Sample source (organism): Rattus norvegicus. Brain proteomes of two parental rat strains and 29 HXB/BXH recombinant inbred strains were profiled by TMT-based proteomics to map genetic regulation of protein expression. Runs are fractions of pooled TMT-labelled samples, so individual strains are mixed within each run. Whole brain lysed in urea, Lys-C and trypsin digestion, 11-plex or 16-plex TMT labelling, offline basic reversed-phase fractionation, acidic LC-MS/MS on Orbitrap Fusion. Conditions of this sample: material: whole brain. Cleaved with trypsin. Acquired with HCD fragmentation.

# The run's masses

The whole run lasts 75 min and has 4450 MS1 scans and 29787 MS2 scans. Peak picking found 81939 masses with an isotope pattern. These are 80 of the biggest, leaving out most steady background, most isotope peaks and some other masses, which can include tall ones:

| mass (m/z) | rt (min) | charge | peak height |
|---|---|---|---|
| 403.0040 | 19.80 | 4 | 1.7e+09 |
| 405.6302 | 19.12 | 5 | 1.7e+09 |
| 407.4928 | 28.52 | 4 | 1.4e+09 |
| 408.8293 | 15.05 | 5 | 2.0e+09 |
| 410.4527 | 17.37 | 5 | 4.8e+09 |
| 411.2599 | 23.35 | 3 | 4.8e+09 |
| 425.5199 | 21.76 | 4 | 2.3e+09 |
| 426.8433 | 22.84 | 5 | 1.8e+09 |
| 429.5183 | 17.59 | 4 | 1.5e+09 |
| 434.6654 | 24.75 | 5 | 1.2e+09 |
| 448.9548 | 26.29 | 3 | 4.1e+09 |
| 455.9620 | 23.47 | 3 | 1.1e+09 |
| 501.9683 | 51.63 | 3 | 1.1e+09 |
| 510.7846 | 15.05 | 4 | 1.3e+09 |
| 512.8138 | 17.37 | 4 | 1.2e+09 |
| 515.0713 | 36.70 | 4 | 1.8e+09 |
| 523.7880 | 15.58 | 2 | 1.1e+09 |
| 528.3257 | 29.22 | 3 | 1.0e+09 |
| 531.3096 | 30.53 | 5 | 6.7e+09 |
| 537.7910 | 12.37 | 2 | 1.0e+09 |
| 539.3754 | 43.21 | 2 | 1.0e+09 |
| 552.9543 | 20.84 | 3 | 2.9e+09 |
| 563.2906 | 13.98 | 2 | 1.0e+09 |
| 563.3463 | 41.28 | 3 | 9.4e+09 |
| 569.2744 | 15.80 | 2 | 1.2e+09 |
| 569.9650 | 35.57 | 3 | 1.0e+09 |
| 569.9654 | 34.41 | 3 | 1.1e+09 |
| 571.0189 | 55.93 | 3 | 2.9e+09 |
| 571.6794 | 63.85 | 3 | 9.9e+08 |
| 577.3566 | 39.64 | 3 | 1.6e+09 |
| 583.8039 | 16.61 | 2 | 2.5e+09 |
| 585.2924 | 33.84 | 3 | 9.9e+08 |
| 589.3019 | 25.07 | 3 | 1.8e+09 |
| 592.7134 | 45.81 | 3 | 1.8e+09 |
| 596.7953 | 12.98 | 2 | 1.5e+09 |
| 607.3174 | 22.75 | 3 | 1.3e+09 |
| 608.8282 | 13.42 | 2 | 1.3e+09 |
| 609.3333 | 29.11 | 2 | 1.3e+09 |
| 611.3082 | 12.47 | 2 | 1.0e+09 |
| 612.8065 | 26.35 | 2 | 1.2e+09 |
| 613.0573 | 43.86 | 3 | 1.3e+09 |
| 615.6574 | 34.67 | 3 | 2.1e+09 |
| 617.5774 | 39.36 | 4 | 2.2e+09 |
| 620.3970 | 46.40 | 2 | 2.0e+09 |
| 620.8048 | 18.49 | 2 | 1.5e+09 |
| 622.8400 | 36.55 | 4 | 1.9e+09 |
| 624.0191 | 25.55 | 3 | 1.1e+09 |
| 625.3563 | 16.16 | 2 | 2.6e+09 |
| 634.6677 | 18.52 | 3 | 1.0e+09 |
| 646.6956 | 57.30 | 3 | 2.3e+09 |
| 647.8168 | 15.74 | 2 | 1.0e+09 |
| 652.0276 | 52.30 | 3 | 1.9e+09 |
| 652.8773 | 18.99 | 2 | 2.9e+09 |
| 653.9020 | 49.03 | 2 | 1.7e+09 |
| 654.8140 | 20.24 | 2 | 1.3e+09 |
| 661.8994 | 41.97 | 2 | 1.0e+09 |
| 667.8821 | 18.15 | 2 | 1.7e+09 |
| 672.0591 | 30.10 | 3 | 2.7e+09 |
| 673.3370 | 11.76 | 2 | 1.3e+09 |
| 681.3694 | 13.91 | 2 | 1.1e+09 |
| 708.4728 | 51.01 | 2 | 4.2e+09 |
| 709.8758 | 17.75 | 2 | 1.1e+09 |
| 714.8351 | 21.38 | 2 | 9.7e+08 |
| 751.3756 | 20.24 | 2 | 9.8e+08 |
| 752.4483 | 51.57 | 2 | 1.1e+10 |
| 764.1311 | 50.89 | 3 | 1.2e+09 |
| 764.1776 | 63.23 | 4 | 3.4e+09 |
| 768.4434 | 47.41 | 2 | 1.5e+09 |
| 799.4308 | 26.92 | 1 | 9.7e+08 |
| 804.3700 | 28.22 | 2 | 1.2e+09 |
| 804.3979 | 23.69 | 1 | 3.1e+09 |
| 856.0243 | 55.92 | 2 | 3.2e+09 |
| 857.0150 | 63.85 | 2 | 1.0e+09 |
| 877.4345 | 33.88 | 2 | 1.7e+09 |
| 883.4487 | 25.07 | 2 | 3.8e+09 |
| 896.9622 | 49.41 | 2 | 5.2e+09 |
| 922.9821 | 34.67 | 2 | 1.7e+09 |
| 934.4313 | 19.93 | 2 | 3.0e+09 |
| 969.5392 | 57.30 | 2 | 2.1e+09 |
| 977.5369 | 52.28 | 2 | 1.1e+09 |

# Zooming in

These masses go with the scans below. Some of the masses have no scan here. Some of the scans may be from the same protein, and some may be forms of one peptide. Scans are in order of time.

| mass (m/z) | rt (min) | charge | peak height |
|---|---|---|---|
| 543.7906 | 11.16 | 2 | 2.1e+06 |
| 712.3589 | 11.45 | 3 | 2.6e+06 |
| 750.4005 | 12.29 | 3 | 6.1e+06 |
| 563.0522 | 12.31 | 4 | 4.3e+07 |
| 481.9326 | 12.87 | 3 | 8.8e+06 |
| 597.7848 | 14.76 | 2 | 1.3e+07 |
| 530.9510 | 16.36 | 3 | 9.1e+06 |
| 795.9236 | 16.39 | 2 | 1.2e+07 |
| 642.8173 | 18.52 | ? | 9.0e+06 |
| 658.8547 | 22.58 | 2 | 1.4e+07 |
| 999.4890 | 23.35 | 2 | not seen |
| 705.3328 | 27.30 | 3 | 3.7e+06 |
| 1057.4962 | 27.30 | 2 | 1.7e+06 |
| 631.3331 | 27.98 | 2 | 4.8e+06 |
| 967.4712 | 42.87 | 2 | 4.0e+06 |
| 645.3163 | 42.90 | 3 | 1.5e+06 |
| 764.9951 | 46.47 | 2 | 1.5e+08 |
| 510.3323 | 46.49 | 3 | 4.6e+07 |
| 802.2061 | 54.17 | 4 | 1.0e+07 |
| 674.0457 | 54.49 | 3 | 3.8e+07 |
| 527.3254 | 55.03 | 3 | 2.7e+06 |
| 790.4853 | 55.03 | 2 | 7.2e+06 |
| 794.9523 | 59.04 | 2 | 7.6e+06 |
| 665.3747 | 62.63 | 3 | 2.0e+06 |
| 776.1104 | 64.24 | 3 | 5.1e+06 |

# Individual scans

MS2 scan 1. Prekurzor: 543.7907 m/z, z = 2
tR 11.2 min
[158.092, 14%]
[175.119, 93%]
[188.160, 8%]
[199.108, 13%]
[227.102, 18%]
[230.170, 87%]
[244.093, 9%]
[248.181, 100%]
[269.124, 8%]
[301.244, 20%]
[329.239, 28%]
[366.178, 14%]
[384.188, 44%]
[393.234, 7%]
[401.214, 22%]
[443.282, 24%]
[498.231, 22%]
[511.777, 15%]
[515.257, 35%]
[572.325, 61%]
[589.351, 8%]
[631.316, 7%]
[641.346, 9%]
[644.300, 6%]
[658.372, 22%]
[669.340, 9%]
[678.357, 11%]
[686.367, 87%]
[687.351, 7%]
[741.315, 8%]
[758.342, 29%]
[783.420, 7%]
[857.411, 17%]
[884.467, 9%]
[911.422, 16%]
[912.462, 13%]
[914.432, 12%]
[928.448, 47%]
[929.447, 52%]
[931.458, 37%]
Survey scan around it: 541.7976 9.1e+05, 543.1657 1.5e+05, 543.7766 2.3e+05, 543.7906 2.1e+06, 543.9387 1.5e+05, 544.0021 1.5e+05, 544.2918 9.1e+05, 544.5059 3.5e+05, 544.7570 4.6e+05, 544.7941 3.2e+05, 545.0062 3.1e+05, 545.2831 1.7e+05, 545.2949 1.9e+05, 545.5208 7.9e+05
Likeliest peptide: [TMT6plex]-VNENPER, probability 99%
Source protein: Tyrosine-protein kinase Mer (Mertk, P57097)
Peaks accounted for:
  175.119 y(1)
  401.214 y(3)
  515.257 y(4)
  644.300 y(5)
  758.342 y(6)
  329.239 b(1)
  443.282 b(2)
  572.325 b(3)
  686.367 b(4)
  783.420 b(5)
  912.462 b(6)
  158.092 y(1)-NH3
  384.188 y(3)-NH3
  498.231 y(4)-NH3
  741.315 y(6)-NH3
  669.340 b(4)-NH3
  301.244 a(1)
  658.372 a(4)
  884.467 a(6)
  199.108 internal PE-CO
  227.102 internal PE
  244.093 internal NE
  230.170 cleaved tag

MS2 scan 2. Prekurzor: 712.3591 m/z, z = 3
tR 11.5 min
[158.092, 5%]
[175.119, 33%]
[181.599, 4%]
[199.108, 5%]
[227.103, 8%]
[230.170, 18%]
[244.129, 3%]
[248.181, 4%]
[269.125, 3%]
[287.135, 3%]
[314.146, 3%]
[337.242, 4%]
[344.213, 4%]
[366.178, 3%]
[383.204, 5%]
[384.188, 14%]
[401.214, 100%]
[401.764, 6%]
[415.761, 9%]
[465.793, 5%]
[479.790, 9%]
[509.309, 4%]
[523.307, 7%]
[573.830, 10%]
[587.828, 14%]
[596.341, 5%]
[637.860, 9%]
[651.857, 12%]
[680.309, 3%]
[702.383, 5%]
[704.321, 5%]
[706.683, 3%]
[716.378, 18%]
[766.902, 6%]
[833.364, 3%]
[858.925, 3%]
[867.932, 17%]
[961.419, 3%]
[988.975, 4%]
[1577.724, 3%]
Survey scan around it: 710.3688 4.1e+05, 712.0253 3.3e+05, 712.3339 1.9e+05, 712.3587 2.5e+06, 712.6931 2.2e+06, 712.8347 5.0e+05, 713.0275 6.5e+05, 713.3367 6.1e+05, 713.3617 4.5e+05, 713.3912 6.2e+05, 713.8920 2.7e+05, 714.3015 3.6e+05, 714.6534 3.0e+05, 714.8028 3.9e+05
Likeliest peptide: [TMT6plex]-NK[TMT6plex]EQSEQETSDPER, probability 99%
Source protein: Isoform 7 of Disks large homolog 2 (Dlg2, Q63622-7)
Peaks accounted for:
  175.119 y(1)
  401.214 y(3)
  704.321 y(6)
  833.364 y(7)
  961.419 y(8)
  344.213 b(1)
  415.761 b(3)(2+)
  479.790 b(4)(2+)
  523.307 b(5)(2+)
  587.828 b(6)(2+)
  651.857 b(7)(2+)
  716.378 b(8)(2+)
  766.902 b(9)(2+)
  867.932 b(11)(2+)
  158.092 y(1)-NH3
  287.135 y(2)-NH3
  383.204 y(3)-H2O
  384.188 y(3)-NH3
  858.925 b(11)-H2O(2+)
  706.683 precursor-NH3(3+)
  199.108 internal PE-CO
  227.103 internal PE
  230.170 cleaved tag

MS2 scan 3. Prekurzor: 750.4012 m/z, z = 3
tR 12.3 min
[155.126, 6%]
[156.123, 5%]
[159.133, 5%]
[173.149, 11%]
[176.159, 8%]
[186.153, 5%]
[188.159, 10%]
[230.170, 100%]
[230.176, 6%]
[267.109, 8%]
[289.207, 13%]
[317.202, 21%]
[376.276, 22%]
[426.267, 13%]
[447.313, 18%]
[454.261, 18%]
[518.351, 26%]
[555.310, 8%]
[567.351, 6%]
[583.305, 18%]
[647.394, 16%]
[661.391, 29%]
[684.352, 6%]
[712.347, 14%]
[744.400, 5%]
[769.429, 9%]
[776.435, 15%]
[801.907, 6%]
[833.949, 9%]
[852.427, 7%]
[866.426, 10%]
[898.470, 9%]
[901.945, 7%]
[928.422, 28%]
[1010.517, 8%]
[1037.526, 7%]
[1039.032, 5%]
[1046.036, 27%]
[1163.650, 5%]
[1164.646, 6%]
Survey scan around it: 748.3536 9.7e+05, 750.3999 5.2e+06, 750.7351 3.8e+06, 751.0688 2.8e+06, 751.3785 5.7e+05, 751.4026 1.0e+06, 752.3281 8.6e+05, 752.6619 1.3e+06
Likeliest peptide: [TMT6plex]-SHEETDSTK[TMT6plex]EEAAK[TMT6plex], probability 99%
Source protein: Secretogranin-3 (Scg3, P47868)
Peaks accounted for:
  376.276 y(1)
  447.313 y(2)
  518.351 y(3)
  647.394 y(4)
  776.435 y(5)
  567.351 y(6)(2+)
  661.391 y(8)(2+)
  769.429 y(10)(2+)
  833.949 y(11)(2+)
  898.470 y(12)(2+)
  317.202 b(1)
  454.261 b(2)
  583.305 b(3)
  712.347 b(4)
  928.422 b(6)
  801.907 b(10)(2+)
  866.426 b(11)(2+)
  901.945 b(12)(2+)
  289.207 a(1)
  426.267 a(2)
  555.310 a(3)
  684.352 a(4)
  744.400 precursor-H2O(3+)
  267.109 internal HE
  230.170 cleaved tag

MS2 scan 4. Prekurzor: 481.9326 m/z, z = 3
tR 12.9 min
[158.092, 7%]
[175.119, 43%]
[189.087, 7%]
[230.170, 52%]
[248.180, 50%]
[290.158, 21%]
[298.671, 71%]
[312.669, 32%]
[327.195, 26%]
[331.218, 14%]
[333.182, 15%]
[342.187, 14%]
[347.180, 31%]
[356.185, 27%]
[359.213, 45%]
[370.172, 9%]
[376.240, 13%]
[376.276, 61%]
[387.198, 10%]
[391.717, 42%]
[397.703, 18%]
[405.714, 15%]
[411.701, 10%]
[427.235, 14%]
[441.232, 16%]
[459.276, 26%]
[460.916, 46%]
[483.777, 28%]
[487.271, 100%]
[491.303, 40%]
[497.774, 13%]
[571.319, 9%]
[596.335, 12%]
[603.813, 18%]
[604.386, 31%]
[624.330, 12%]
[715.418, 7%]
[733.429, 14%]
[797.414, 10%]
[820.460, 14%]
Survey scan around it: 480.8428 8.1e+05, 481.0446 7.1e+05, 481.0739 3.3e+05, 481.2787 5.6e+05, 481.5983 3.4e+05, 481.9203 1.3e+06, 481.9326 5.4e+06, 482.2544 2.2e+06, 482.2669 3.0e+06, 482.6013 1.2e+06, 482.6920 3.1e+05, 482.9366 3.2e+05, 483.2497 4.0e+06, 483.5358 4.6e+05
Likeliest peptide: [TMT6plex]-EQHSELDK[TMT6plex], probability 99%
Source protein: Peripherin (Prph, P21807)
Peaks accounted for:
  376.276 y(1)
  491.303 y(2)
  604.386 y(3)
  733.429 y(4)
  820.460 y(5)
  359.213 b(1)
  487.271 b(2)
  624.330 b(3)
  312.669 b(3)(2+)
  356.185 b(4)(2+)
  715.418 y(4)-H2O
  347.180 b(4)-H2O(2+)
  411.701 b(5)-H2O(2+)
  331.218 a(1)
  459.276 a(2)
  596.335 a(3)
  230.170 cleaved tag

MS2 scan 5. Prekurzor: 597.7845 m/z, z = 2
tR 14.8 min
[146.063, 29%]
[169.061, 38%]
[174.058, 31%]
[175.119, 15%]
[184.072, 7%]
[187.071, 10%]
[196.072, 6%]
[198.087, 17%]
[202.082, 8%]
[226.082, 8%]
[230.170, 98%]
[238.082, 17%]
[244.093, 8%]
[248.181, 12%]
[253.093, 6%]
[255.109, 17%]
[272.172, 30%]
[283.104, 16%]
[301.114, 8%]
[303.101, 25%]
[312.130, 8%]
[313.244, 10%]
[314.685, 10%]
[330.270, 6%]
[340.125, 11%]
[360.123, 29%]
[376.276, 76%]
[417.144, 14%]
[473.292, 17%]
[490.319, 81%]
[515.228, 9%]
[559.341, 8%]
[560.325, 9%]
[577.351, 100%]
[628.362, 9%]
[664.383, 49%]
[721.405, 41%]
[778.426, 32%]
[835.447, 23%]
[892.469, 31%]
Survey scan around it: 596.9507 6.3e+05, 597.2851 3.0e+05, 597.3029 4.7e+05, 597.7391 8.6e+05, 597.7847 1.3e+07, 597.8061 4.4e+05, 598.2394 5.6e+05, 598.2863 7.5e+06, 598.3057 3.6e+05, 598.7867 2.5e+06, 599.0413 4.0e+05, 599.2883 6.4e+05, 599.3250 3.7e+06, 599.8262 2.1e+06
Likeliest peptide: [Acetyl]-MEGGGGSSNK[TMT6plex], probability 99%
Source protein: Mitochondrial import inner membrane translocase subunit Tim23 (Timm23, O35093)
Peaks accounted for:
  376.276 y(1)
  490.319 y(2)
  577.351 y(3)
  664.383 y(4)
  721.405 y(5)
  778.426 y(6)
  835.447 y(7)
  892.469 y(8)
  174.058 b(1)
  303.101 b(2)
  360.123 b(3)
  417.144 b(4)
  473.292 y(2)-NH3
  559.341 y(3)-H2O
  560.325 y(3)-NH3
  146.063 a(1)
  169.061 internal EG-H2O
  184.072 internal SN-H2O
  187.071 internal EG
  202.082 internal SN
  226.082 internal EGG-H2O
  244.093 internal EGG
  301.114 internal EGGG
  230.170 cleaved tag

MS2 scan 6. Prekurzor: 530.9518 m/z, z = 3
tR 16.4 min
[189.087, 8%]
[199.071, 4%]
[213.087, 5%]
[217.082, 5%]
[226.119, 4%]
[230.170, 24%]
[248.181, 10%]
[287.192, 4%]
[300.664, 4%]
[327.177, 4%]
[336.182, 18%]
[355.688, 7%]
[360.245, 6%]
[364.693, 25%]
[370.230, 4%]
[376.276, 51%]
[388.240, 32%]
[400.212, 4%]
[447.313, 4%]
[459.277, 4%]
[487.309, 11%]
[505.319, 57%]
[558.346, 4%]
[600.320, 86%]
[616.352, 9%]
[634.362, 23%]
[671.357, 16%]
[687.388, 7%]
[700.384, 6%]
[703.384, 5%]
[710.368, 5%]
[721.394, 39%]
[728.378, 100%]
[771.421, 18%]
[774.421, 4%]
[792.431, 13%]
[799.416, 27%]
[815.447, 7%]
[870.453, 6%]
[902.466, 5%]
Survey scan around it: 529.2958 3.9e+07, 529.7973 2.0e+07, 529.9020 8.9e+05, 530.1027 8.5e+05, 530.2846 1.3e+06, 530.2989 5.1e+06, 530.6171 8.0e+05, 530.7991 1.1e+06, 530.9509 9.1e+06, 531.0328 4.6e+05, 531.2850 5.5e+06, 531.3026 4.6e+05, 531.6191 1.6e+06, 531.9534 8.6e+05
Likeliest peptide: [TMT6plex]-GTPDAGAASEEK[TMT6plex], probability 99%
Source protein: Eukaryotic translation initiation factor 5B (Eif5b, B2GUV7)
Peaks accounted for:
  376.276 y(1)
  505.319 y(2)
  634.362 y(3)
  721.394 y(4)
  792.431 y(5)
  287.192 b(1)
  388.240 b(2)
  600.320 b(4)
  671.357 b(5)
  728.378 b(6)
  799.416 b(7)
  870.453 b(8)
  487.309 y(2)-H2O
  616.352 y(3)-H2O
  703.384 y(4)-H2O
  774.421 y(5)-H2O
  370.230 b(2)-H2O
  710.368 b(6)-H2O
  360.245 a(2)
  700.384 a(6)
  771.421 a(7)
  189.087 internal SE-CO
  199.071 internal SE-H2O
  213.087 internal PD
  217.082 internal SE
  230.170 cleaved tag

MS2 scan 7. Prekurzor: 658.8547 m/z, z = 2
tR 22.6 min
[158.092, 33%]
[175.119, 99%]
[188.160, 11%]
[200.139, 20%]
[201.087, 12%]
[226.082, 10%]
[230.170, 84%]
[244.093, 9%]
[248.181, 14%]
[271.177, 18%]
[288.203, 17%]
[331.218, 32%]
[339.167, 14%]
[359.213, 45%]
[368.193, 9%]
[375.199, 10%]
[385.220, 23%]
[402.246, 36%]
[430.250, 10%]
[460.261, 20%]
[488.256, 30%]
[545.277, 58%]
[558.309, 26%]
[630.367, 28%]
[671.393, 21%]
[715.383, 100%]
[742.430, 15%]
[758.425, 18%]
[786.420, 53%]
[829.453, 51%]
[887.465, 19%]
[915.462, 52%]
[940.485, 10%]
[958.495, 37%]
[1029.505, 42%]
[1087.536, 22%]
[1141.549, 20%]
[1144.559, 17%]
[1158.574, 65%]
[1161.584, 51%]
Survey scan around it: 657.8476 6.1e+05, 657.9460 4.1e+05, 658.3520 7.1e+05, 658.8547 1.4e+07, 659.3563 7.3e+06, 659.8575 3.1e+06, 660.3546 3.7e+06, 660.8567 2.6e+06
Likeliest peptide: [TMT6plex]-EEGLGAENLR, probability 99%
Source protein: Acetyl-CoA carboxylase 1 (Acaca, P11497)
Peaks accounted for:
  175.119 y(1)
  288.203 y(2)
  402.246 y(3)
  829.453 y(8)
  958.495 y(9)
  359.213 b(1)
  488.256 b(2)
  545.277 b(3)
  715.383 b(5)
  786.420 b(6)
  915.462 b(7)
  1029.505 b(8)
  158.092 y(1)-NH3
  271.177 y(2)-NH3
  385.220 y(3)-NH3
  940.485 y(9)-H2O
  331.218 a(1)
  460.261 a(2)
  758.425 a(6)
  887.465 a(7)
  201.087 internal AE
  226.082 internal EN-H2O
  244.093 internal EN
  230.170 cleaved tag

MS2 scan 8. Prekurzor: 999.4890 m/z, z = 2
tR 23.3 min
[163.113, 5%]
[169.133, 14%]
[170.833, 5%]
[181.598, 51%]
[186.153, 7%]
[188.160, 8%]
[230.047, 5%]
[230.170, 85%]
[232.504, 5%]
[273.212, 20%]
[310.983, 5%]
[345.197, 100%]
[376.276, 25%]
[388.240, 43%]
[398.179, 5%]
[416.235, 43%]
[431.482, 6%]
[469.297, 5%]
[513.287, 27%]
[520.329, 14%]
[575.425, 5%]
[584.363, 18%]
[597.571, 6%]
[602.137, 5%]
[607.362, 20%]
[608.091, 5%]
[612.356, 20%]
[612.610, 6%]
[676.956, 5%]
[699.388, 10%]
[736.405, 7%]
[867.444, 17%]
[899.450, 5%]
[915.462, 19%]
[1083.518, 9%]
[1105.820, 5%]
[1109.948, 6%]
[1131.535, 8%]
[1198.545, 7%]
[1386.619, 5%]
Likeliest peptide: [TMT6plex]-DAPVSTDSEMESGSK[TMT6plex], probability 99%
Source protein: Rho GTPase activating protein 25 (Arhgap25, A0A8I6A5M6)
Peaks accounted for:
  376.276 y(1)
  520.329 y(3)
  607.362 y(4)
  736.405 y(5)
  867.444 y(6)
  1083.518 y(8)
  1198.545 y(9)
  1386.619 y(11)
  345.197 b(1)
  416.235 b(2)
  513.287 b(3)
  612.356 b(4)
  699.388 b(5)
  915.462 b(7)
  1131.535 b(9)
  388.240 a(2)
  584.363 a(4)
  230.170 cleaved tag

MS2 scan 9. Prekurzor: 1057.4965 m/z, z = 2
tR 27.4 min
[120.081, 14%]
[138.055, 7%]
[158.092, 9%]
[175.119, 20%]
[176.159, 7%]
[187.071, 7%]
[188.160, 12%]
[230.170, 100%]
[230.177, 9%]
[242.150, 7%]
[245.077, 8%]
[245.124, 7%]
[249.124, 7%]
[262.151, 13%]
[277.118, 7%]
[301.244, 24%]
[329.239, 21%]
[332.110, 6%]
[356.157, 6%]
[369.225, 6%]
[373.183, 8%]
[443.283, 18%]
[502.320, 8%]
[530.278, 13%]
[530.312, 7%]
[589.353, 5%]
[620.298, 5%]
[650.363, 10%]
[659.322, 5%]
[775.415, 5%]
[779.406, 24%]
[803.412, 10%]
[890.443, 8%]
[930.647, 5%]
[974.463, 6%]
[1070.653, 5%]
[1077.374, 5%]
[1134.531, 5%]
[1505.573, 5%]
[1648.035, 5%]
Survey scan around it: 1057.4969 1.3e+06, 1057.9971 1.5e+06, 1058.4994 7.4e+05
Likeliest peptide: [TMT6plex]-VNSSGESGGESDEFLQSR, probability 99%
Source protein: Eukaryotic translation initiation factor 5B (Eif5b, B2GUV7)
Peaks accounted for:
  175.119 y(1)
  262.151 y(2)
  650.363 y(5)
  779.406 y(6)
  329.239 b(1)
  443.283 b(2)
  530.312 b(3)
  803.412 b(6)
  890.443 b(7)
  158.092 y(1)-NH3
  245.124 y(2)-NH3
  373.183 y(3)-NH3
  301.244 a(1)
  502.320 a(3)
  775.415 a(6)
  187.071 internal GE
  242.150 internal LQ
  245.077 internal DE
  249.124 internal EF-CO
  277.118 internal EF
  332.110 internal ESD
  120.081 Imm-F
  230.170 cleaved tag

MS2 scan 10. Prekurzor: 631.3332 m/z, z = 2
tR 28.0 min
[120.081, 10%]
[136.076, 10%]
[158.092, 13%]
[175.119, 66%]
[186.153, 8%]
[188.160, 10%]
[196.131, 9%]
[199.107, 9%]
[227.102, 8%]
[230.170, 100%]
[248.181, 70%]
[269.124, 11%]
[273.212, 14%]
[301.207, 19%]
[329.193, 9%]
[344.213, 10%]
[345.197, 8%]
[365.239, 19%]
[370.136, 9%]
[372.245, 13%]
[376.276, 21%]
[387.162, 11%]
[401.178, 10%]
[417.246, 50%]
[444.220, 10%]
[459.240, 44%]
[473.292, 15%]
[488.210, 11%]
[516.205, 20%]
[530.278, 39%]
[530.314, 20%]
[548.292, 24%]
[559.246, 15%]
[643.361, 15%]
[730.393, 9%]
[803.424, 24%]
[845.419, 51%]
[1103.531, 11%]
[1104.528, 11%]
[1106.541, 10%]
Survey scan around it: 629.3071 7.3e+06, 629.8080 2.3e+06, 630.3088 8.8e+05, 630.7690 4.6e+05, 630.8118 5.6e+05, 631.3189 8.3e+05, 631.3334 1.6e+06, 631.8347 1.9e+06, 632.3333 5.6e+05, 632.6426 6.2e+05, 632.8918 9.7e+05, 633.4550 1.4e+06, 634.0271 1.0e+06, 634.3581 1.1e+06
Likeliest peptide: [TMT6plex]-NDALSDLER, probability 99%
Source protein: ArfGAP with GTPase domain, ankyrin repeat and PH domain 1 (Agap1, A0A8I6AWZ3)
Peaks accounted for:
  175.119 y(1)
  417.246 y(3)
  803.424 y(7)
  344.213 b(1)
  459.240 b(2)
  530.278 b(3)
  643.361 b(4)
  730.393 b(5)
  845.419 b(6)
  158.092 y(1)-NH3
  230.170 cleaved tag

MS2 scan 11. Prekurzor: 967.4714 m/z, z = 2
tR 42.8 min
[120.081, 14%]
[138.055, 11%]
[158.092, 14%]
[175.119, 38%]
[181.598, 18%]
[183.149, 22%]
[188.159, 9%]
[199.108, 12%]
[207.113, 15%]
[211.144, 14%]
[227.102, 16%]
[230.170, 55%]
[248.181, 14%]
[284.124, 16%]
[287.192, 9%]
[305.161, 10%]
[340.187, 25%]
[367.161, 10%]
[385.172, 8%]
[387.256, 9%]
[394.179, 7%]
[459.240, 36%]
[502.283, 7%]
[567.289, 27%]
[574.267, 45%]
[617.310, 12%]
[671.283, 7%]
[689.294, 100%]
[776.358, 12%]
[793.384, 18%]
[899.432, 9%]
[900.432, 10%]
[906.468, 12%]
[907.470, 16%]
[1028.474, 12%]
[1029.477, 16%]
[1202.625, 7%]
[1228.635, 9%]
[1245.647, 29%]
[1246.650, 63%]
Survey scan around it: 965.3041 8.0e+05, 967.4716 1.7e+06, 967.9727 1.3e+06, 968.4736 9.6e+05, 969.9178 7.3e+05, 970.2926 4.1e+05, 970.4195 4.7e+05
Likeliest peptide: [TMT6plex]-GGDDDPLELPEGTSFR, probability 99%
Source protein: Purine-rich element-binding protein gamma (Purg, A6IVT5)
Peaks accounted for:
  175.119 y(1)
  567.289 y(5)
  793.384 y(7)
  906.468 y(8)
  1245.647 y(11)
  287.192 b(1)
  459.240 b(3)
  574.267 b(4)
  689.294 b(5)
  899.432 b(7)
  1028.474 b(8)
  158.092 y(1)-NH3
  305.161 y(2)-NH3
  776.358 y(7)-NH3
  671.283 b(5)-H2O
  183.149 internal PL-CO
  199.108 internal PE-CO
  211.144 internal PL
  227.102 internal PE
  284.124 internal PEG
  340.187 internal PLE
  385.172 internal PEGT
  120.081 Imm-F
  230.170 cleaved tag
  900.432 b(7) isotope

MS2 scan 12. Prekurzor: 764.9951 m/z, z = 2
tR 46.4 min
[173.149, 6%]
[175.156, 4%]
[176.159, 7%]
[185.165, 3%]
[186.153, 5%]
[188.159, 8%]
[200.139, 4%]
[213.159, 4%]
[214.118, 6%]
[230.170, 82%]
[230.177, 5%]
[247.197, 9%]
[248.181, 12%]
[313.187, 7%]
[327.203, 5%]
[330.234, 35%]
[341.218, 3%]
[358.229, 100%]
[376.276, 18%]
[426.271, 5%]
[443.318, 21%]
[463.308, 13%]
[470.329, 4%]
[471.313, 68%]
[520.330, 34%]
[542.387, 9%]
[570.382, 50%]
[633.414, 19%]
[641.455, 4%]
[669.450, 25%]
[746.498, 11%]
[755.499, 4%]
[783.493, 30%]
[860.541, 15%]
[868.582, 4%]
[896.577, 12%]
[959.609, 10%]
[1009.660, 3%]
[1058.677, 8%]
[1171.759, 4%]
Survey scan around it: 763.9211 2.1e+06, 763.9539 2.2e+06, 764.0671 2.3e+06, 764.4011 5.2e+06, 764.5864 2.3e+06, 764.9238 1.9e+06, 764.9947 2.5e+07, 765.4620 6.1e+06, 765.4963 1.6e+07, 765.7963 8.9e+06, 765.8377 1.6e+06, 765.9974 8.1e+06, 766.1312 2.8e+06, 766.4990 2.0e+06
Likeliest peptide: [TMT6plex]-QIVVNLLGSK[TMT6plex], probability 99%
Source protein: Synaptojanin-1 (Synj1, Q62910)
Peaks accounted for:
  376.276 y(1)
  463.308 y(2)
  520.330 y(3)
  633.414 y(4)
  746.498 y(5)
  860.541 y(6)
  959.609 y(7)
  1058.677 y(8)
  1171.759 y(9)
  358.229 b(1)
  471.313 b(2)
  570.382 b(3)
  669.450 b(4)
  783.493 b(5)
  896.577 b(6)
  1009.660 b(7)
  330.234 a(1)
  443.318 a(2)
  542.387 a(3)
  641.455 a(4)
  755.499 a(5)
  868.582 a(6)
  185.165 internal IV-CO
  213.159 internal IV
  214.118 internal VN
  313.187 internal VVN
  327.203 internal VNL
  341.218 internal NLL
  426.271 internal IVVN
  230.170 cleaved tag

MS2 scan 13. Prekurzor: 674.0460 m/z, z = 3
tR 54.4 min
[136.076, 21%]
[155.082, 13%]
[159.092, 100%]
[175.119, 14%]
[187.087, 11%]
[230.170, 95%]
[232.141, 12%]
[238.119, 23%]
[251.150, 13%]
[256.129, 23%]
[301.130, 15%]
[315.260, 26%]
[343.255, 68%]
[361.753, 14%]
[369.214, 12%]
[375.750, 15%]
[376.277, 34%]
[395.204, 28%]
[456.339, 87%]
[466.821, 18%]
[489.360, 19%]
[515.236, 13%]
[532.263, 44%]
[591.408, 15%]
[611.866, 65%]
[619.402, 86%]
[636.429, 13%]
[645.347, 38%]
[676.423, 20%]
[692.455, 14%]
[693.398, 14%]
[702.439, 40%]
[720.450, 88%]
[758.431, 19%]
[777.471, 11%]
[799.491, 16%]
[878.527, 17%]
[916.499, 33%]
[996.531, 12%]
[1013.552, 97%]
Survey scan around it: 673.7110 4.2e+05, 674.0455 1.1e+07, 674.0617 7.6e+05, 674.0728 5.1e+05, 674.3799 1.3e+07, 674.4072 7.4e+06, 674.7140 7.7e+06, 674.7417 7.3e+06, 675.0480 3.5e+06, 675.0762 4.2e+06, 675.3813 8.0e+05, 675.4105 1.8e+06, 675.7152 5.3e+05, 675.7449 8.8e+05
Likeliest peptide: [TMT6plex]-ILYTWTPGTLLHYGR, probability 99%
Source protein: Synaptojanin-1 (Synj1, Q62910)
Peaks accounted for:
  175.119 y(1)
  232.141 y(2)
  395.204 y(3)
  532.263 y(4)
  645.347 y(5)
  758.431 y(6)
  916.499 y(8)
  1013.552 y(9)
  343.255 b(1)
  456.339 b(2)
  619.402 b(3)
  720.450 b(4)
  515.236 y(4)-NH3
  996.531 y(9)-NH3
  702.439 b(4)-H2O
  315.260 a(1)
  591.408 a(3)
  692.455 a(4)
  155.082 internal PG
  238.119 internal TPG-H2O
  251.150 internal LH
  256.129 internal TPG
  301.130 internal HY
  369.214 internal PGTL
  136.076 Imm-Y
  159.092 Imm-W
  230.170 cleaved tag

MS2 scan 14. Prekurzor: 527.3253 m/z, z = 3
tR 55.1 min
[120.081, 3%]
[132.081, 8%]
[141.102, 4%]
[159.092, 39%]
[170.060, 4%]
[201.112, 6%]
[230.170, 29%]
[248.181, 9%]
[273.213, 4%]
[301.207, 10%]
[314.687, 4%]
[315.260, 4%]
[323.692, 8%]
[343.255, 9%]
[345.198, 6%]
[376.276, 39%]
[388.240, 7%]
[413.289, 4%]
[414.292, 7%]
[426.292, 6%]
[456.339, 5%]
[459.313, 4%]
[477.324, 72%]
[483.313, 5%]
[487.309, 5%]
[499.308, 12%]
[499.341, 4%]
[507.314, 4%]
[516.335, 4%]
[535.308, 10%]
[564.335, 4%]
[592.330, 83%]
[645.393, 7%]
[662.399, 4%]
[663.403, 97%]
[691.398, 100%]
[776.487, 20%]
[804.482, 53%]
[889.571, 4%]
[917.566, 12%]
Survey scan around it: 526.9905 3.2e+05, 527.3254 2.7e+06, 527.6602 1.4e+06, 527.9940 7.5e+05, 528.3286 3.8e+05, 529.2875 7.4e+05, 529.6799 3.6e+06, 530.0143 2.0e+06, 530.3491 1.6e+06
Likeliest peptide: [TMT6plex]-GTFGVLLWTK[TMT6plex], probability 99%
Source protein: Glutathione S-transferase theta-2 (Gstt2, P30713)
Peaks accounted for:
  376.276 y(1)
  477.324 y(2)
  663.403 y(3)
  776.487 y(4)
  889.571 y(5)
  388.240 b(2)
  535.308 b(3)
  592.330 b(4)
  691.398 b(5)
  804.482 b(6)
  917.566 b(7)
  459.313 y(2)-H2O
  645.393 y(3)-H2O
  323.692 y(3)-NH3(2+)
  507.314 a(3)
  564.335 a(4)
  120.081 Imm-F
  159.092 Imm-W
  230.170 cleaved tag

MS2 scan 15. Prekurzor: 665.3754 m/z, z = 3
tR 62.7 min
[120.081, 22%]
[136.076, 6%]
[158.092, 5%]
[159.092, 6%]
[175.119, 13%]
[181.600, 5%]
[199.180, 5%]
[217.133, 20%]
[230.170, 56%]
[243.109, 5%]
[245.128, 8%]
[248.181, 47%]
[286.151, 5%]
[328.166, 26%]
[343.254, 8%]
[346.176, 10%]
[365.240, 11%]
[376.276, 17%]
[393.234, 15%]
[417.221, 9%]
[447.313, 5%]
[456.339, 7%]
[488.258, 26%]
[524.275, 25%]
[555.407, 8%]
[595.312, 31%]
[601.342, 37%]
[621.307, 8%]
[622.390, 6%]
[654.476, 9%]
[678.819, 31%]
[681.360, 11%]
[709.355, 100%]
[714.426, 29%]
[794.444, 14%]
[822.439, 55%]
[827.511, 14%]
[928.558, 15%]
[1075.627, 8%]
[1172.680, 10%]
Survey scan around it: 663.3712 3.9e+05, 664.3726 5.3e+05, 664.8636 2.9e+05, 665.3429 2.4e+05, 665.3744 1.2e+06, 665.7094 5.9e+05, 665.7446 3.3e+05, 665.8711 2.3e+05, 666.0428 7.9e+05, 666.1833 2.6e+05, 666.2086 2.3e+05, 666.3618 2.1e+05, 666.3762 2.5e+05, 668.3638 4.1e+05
Likeliest peptide: [TMT6plex]-YMANLPFTLILANQR, probability 99%
Source protein: Rho GTPase-activating protein 5 (Arhgap5, A6HBI5)
Peaks accounted for:
  175.119 y(1)
  417.221 y(3)
  488.258 y(4)
  601.342 y(5)
  714.426 y(6)
  827.511 y(7)
  928.558 y(8)
  1075.627 y(9)
  1172.680 y(10)
  393.234 b(1)
  524.275 b(2)
  595.312 b(3)
  709.355 b(4)
  822.439 b(5)
  158.092 y(1)-NH3
  286.151 y(2)-NH3
  365.240 a(1)
  681.360 a(4)
  794.444 a(5)
  217.133 internal PF-CO
  243.109 internal NQ
  245.128 internal PF
  328.166 internal PFT-H2O
  346.176 internal PFT
  120.081 Imm-F
  136.076 Imm-Y
  230.170 cleaved tag

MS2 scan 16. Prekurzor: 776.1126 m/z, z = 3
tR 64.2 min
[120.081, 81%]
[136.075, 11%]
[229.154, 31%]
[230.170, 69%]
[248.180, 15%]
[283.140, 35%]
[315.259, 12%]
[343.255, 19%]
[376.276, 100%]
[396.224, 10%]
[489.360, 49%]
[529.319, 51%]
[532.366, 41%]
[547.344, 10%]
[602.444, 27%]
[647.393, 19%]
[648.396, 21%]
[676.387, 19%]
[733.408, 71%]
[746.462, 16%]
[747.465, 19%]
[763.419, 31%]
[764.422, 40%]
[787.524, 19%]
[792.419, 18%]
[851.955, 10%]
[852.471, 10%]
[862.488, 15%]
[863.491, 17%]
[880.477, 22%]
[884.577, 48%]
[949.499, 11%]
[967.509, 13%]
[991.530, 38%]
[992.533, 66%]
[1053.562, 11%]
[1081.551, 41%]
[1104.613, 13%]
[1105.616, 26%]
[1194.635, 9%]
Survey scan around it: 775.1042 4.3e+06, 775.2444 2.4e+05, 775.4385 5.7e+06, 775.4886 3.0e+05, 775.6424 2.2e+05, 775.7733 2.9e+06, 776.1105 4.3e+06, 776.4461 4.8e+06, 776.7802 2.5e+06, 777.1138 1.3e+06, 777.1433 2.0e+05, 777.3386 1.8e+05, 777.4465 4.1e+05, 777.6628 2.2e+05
Likeliest peptide: [TMT6plex]-IADFGFSNLFTPGQLLK[TMT6plex], probability 99%
Source protein: Serine/threonine-protein kinase SIK3 (Sik3, M0RD40)
Peaks accounted for:
  376.276 y(1)
  489.360 y(2)
  602.444 y(3)
  787.524 y(5)
  884.577 y(6)
  992.533 y(16)(2+)
  343.255 b(1)
  529.319 b(3)
  676.387 b(4)
  733.408 b(5)
  880.477 b(6)
  967.509 b(7)
  1081.551 b(8)
  1194.635 b(9)
  949.499 b(7)-H2O
  315.259 a(1)
  648.396 a(4)
  1053.562 a(8)
  283.140 internal PGQ
  396.224 internal PGQL
  120.081 Imm-F
  230.170 cleaved tag

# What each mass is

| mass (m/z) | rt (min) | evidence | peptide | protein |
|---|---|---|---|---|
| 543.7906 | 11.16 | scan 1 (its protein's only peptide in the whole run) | [TMT6plex]-VNENPER | Mertk (rests on one peptide) |
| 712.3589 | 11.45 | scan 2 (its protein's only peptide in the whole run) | [TMT6plex]-NK[TMT6plex]EQSEQETSDPER | Dlg2 (rests on one peptide) |
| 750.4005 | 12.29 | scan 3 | [TMT6plex]-SHEETDSTK[TMT6plex]EEAAK[TMT6plex] | Scg3 |
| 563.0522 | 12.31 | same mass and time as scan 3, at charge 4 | [TMT6plex]-SHEETDSTK[TMT6plex]EEAAK[TMT6plex] | Scg3 |
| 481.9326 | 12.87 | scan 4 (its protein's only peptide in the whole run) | [TMT6plex]-EQHSELDK[TMT6plex] | Prph (rests on one peptide) |
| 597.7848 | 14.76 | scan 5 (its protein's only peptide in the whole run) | [Acetyl]-MEGGGGSSNK[TMT6plex] | Timm23 (rests on one peptide) |
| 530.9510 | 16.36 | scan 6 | [TMT6plex]-GTPDAGAASEEK[TMT6plex] | Eif5b |
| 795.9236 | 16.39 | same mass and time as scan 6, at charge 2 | [TMT6plex]-GTPDAGAASEEK[TMT6plex] | Eif5b |
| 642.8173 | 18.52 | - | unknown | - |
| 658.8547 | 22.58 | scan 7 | [TMT6plex]-EEGLGAENLR | Acaca |
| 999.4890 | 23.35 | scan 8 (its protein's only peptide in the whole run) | [TMT6plex]-DAPVSTDSEMESGSK[TMT6plex] | Arhgap25 (rests on one peptide) |
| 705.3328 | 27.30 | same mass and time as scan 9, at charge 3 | [TMT6plex]-VNSSGESGGESDEFLQSR | Eif5b |
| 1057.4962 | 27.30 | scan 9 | [TMT6plex]-VNSSGESGGESDEFLQSR | Eif5b |
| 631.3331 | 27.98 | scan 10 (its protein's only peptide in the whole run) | [TMT6plex]-NDALSDLER | Agap1 (rests on one peptide) |
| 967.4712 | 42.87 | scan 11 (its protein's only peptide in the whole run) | [TMT6plex]-GGDDDPLELPEGTSFR | Purg (rests on one peptide) |
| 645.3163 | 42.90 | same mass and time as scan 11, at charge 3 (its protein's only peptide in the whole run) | [TMT6plex]-GGDDDPLELPEGTSFR | Purg (rests on one peptide) |
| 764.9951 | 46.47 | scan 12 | [TMT6plex]-QIVVNLLGSK[TMT6plex] | Synj1 |
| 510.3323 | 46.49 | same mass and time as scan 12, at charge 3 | [TMT6plex]-QIVVNLLGSK[TMT6plex] | Synj1 |
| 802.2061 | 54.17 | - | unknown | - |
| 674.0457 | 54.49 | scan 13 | [TMT6plex]-ILYTWTPGTLLHYGR | Synj1 |
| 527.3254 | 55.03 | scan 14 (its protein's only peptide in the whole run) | [TMT6plex]-GTFGVLLWTK[TMT6plex] | Gstt2 (rests on one peptide) |
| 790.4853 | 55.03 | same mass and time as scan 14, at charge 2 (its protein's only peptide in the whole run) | [TMT6plex]-GTFGVLLWTK[TMT6plex] | Gstt2 (rests on one peptide) |
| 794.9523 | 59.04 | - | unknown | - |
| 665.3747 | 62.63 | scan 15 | [TMT6plex]-YMANLPFTLILANQR | Arhgap5 |
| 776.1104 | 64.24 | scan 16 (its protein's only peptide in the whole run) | [TMT6plex]-IADFGFSNLFTPGQLLK[TMT6plex] | Sik3 (rests on one peptide) |

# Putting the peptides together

- Scans 6 and 9: 2 peptides of Eukaryotic translation initiation factor 5B (Eif5b, B2GUV7). These scans cover residues 181-198 and 286-297 of its 1216 residues.
- Scans 12 and 13: 2 peptides of Synaptojanin-1 (Synj1, Q62910). These scans cover residues 296-305 and 837-851 of its 1574 residues.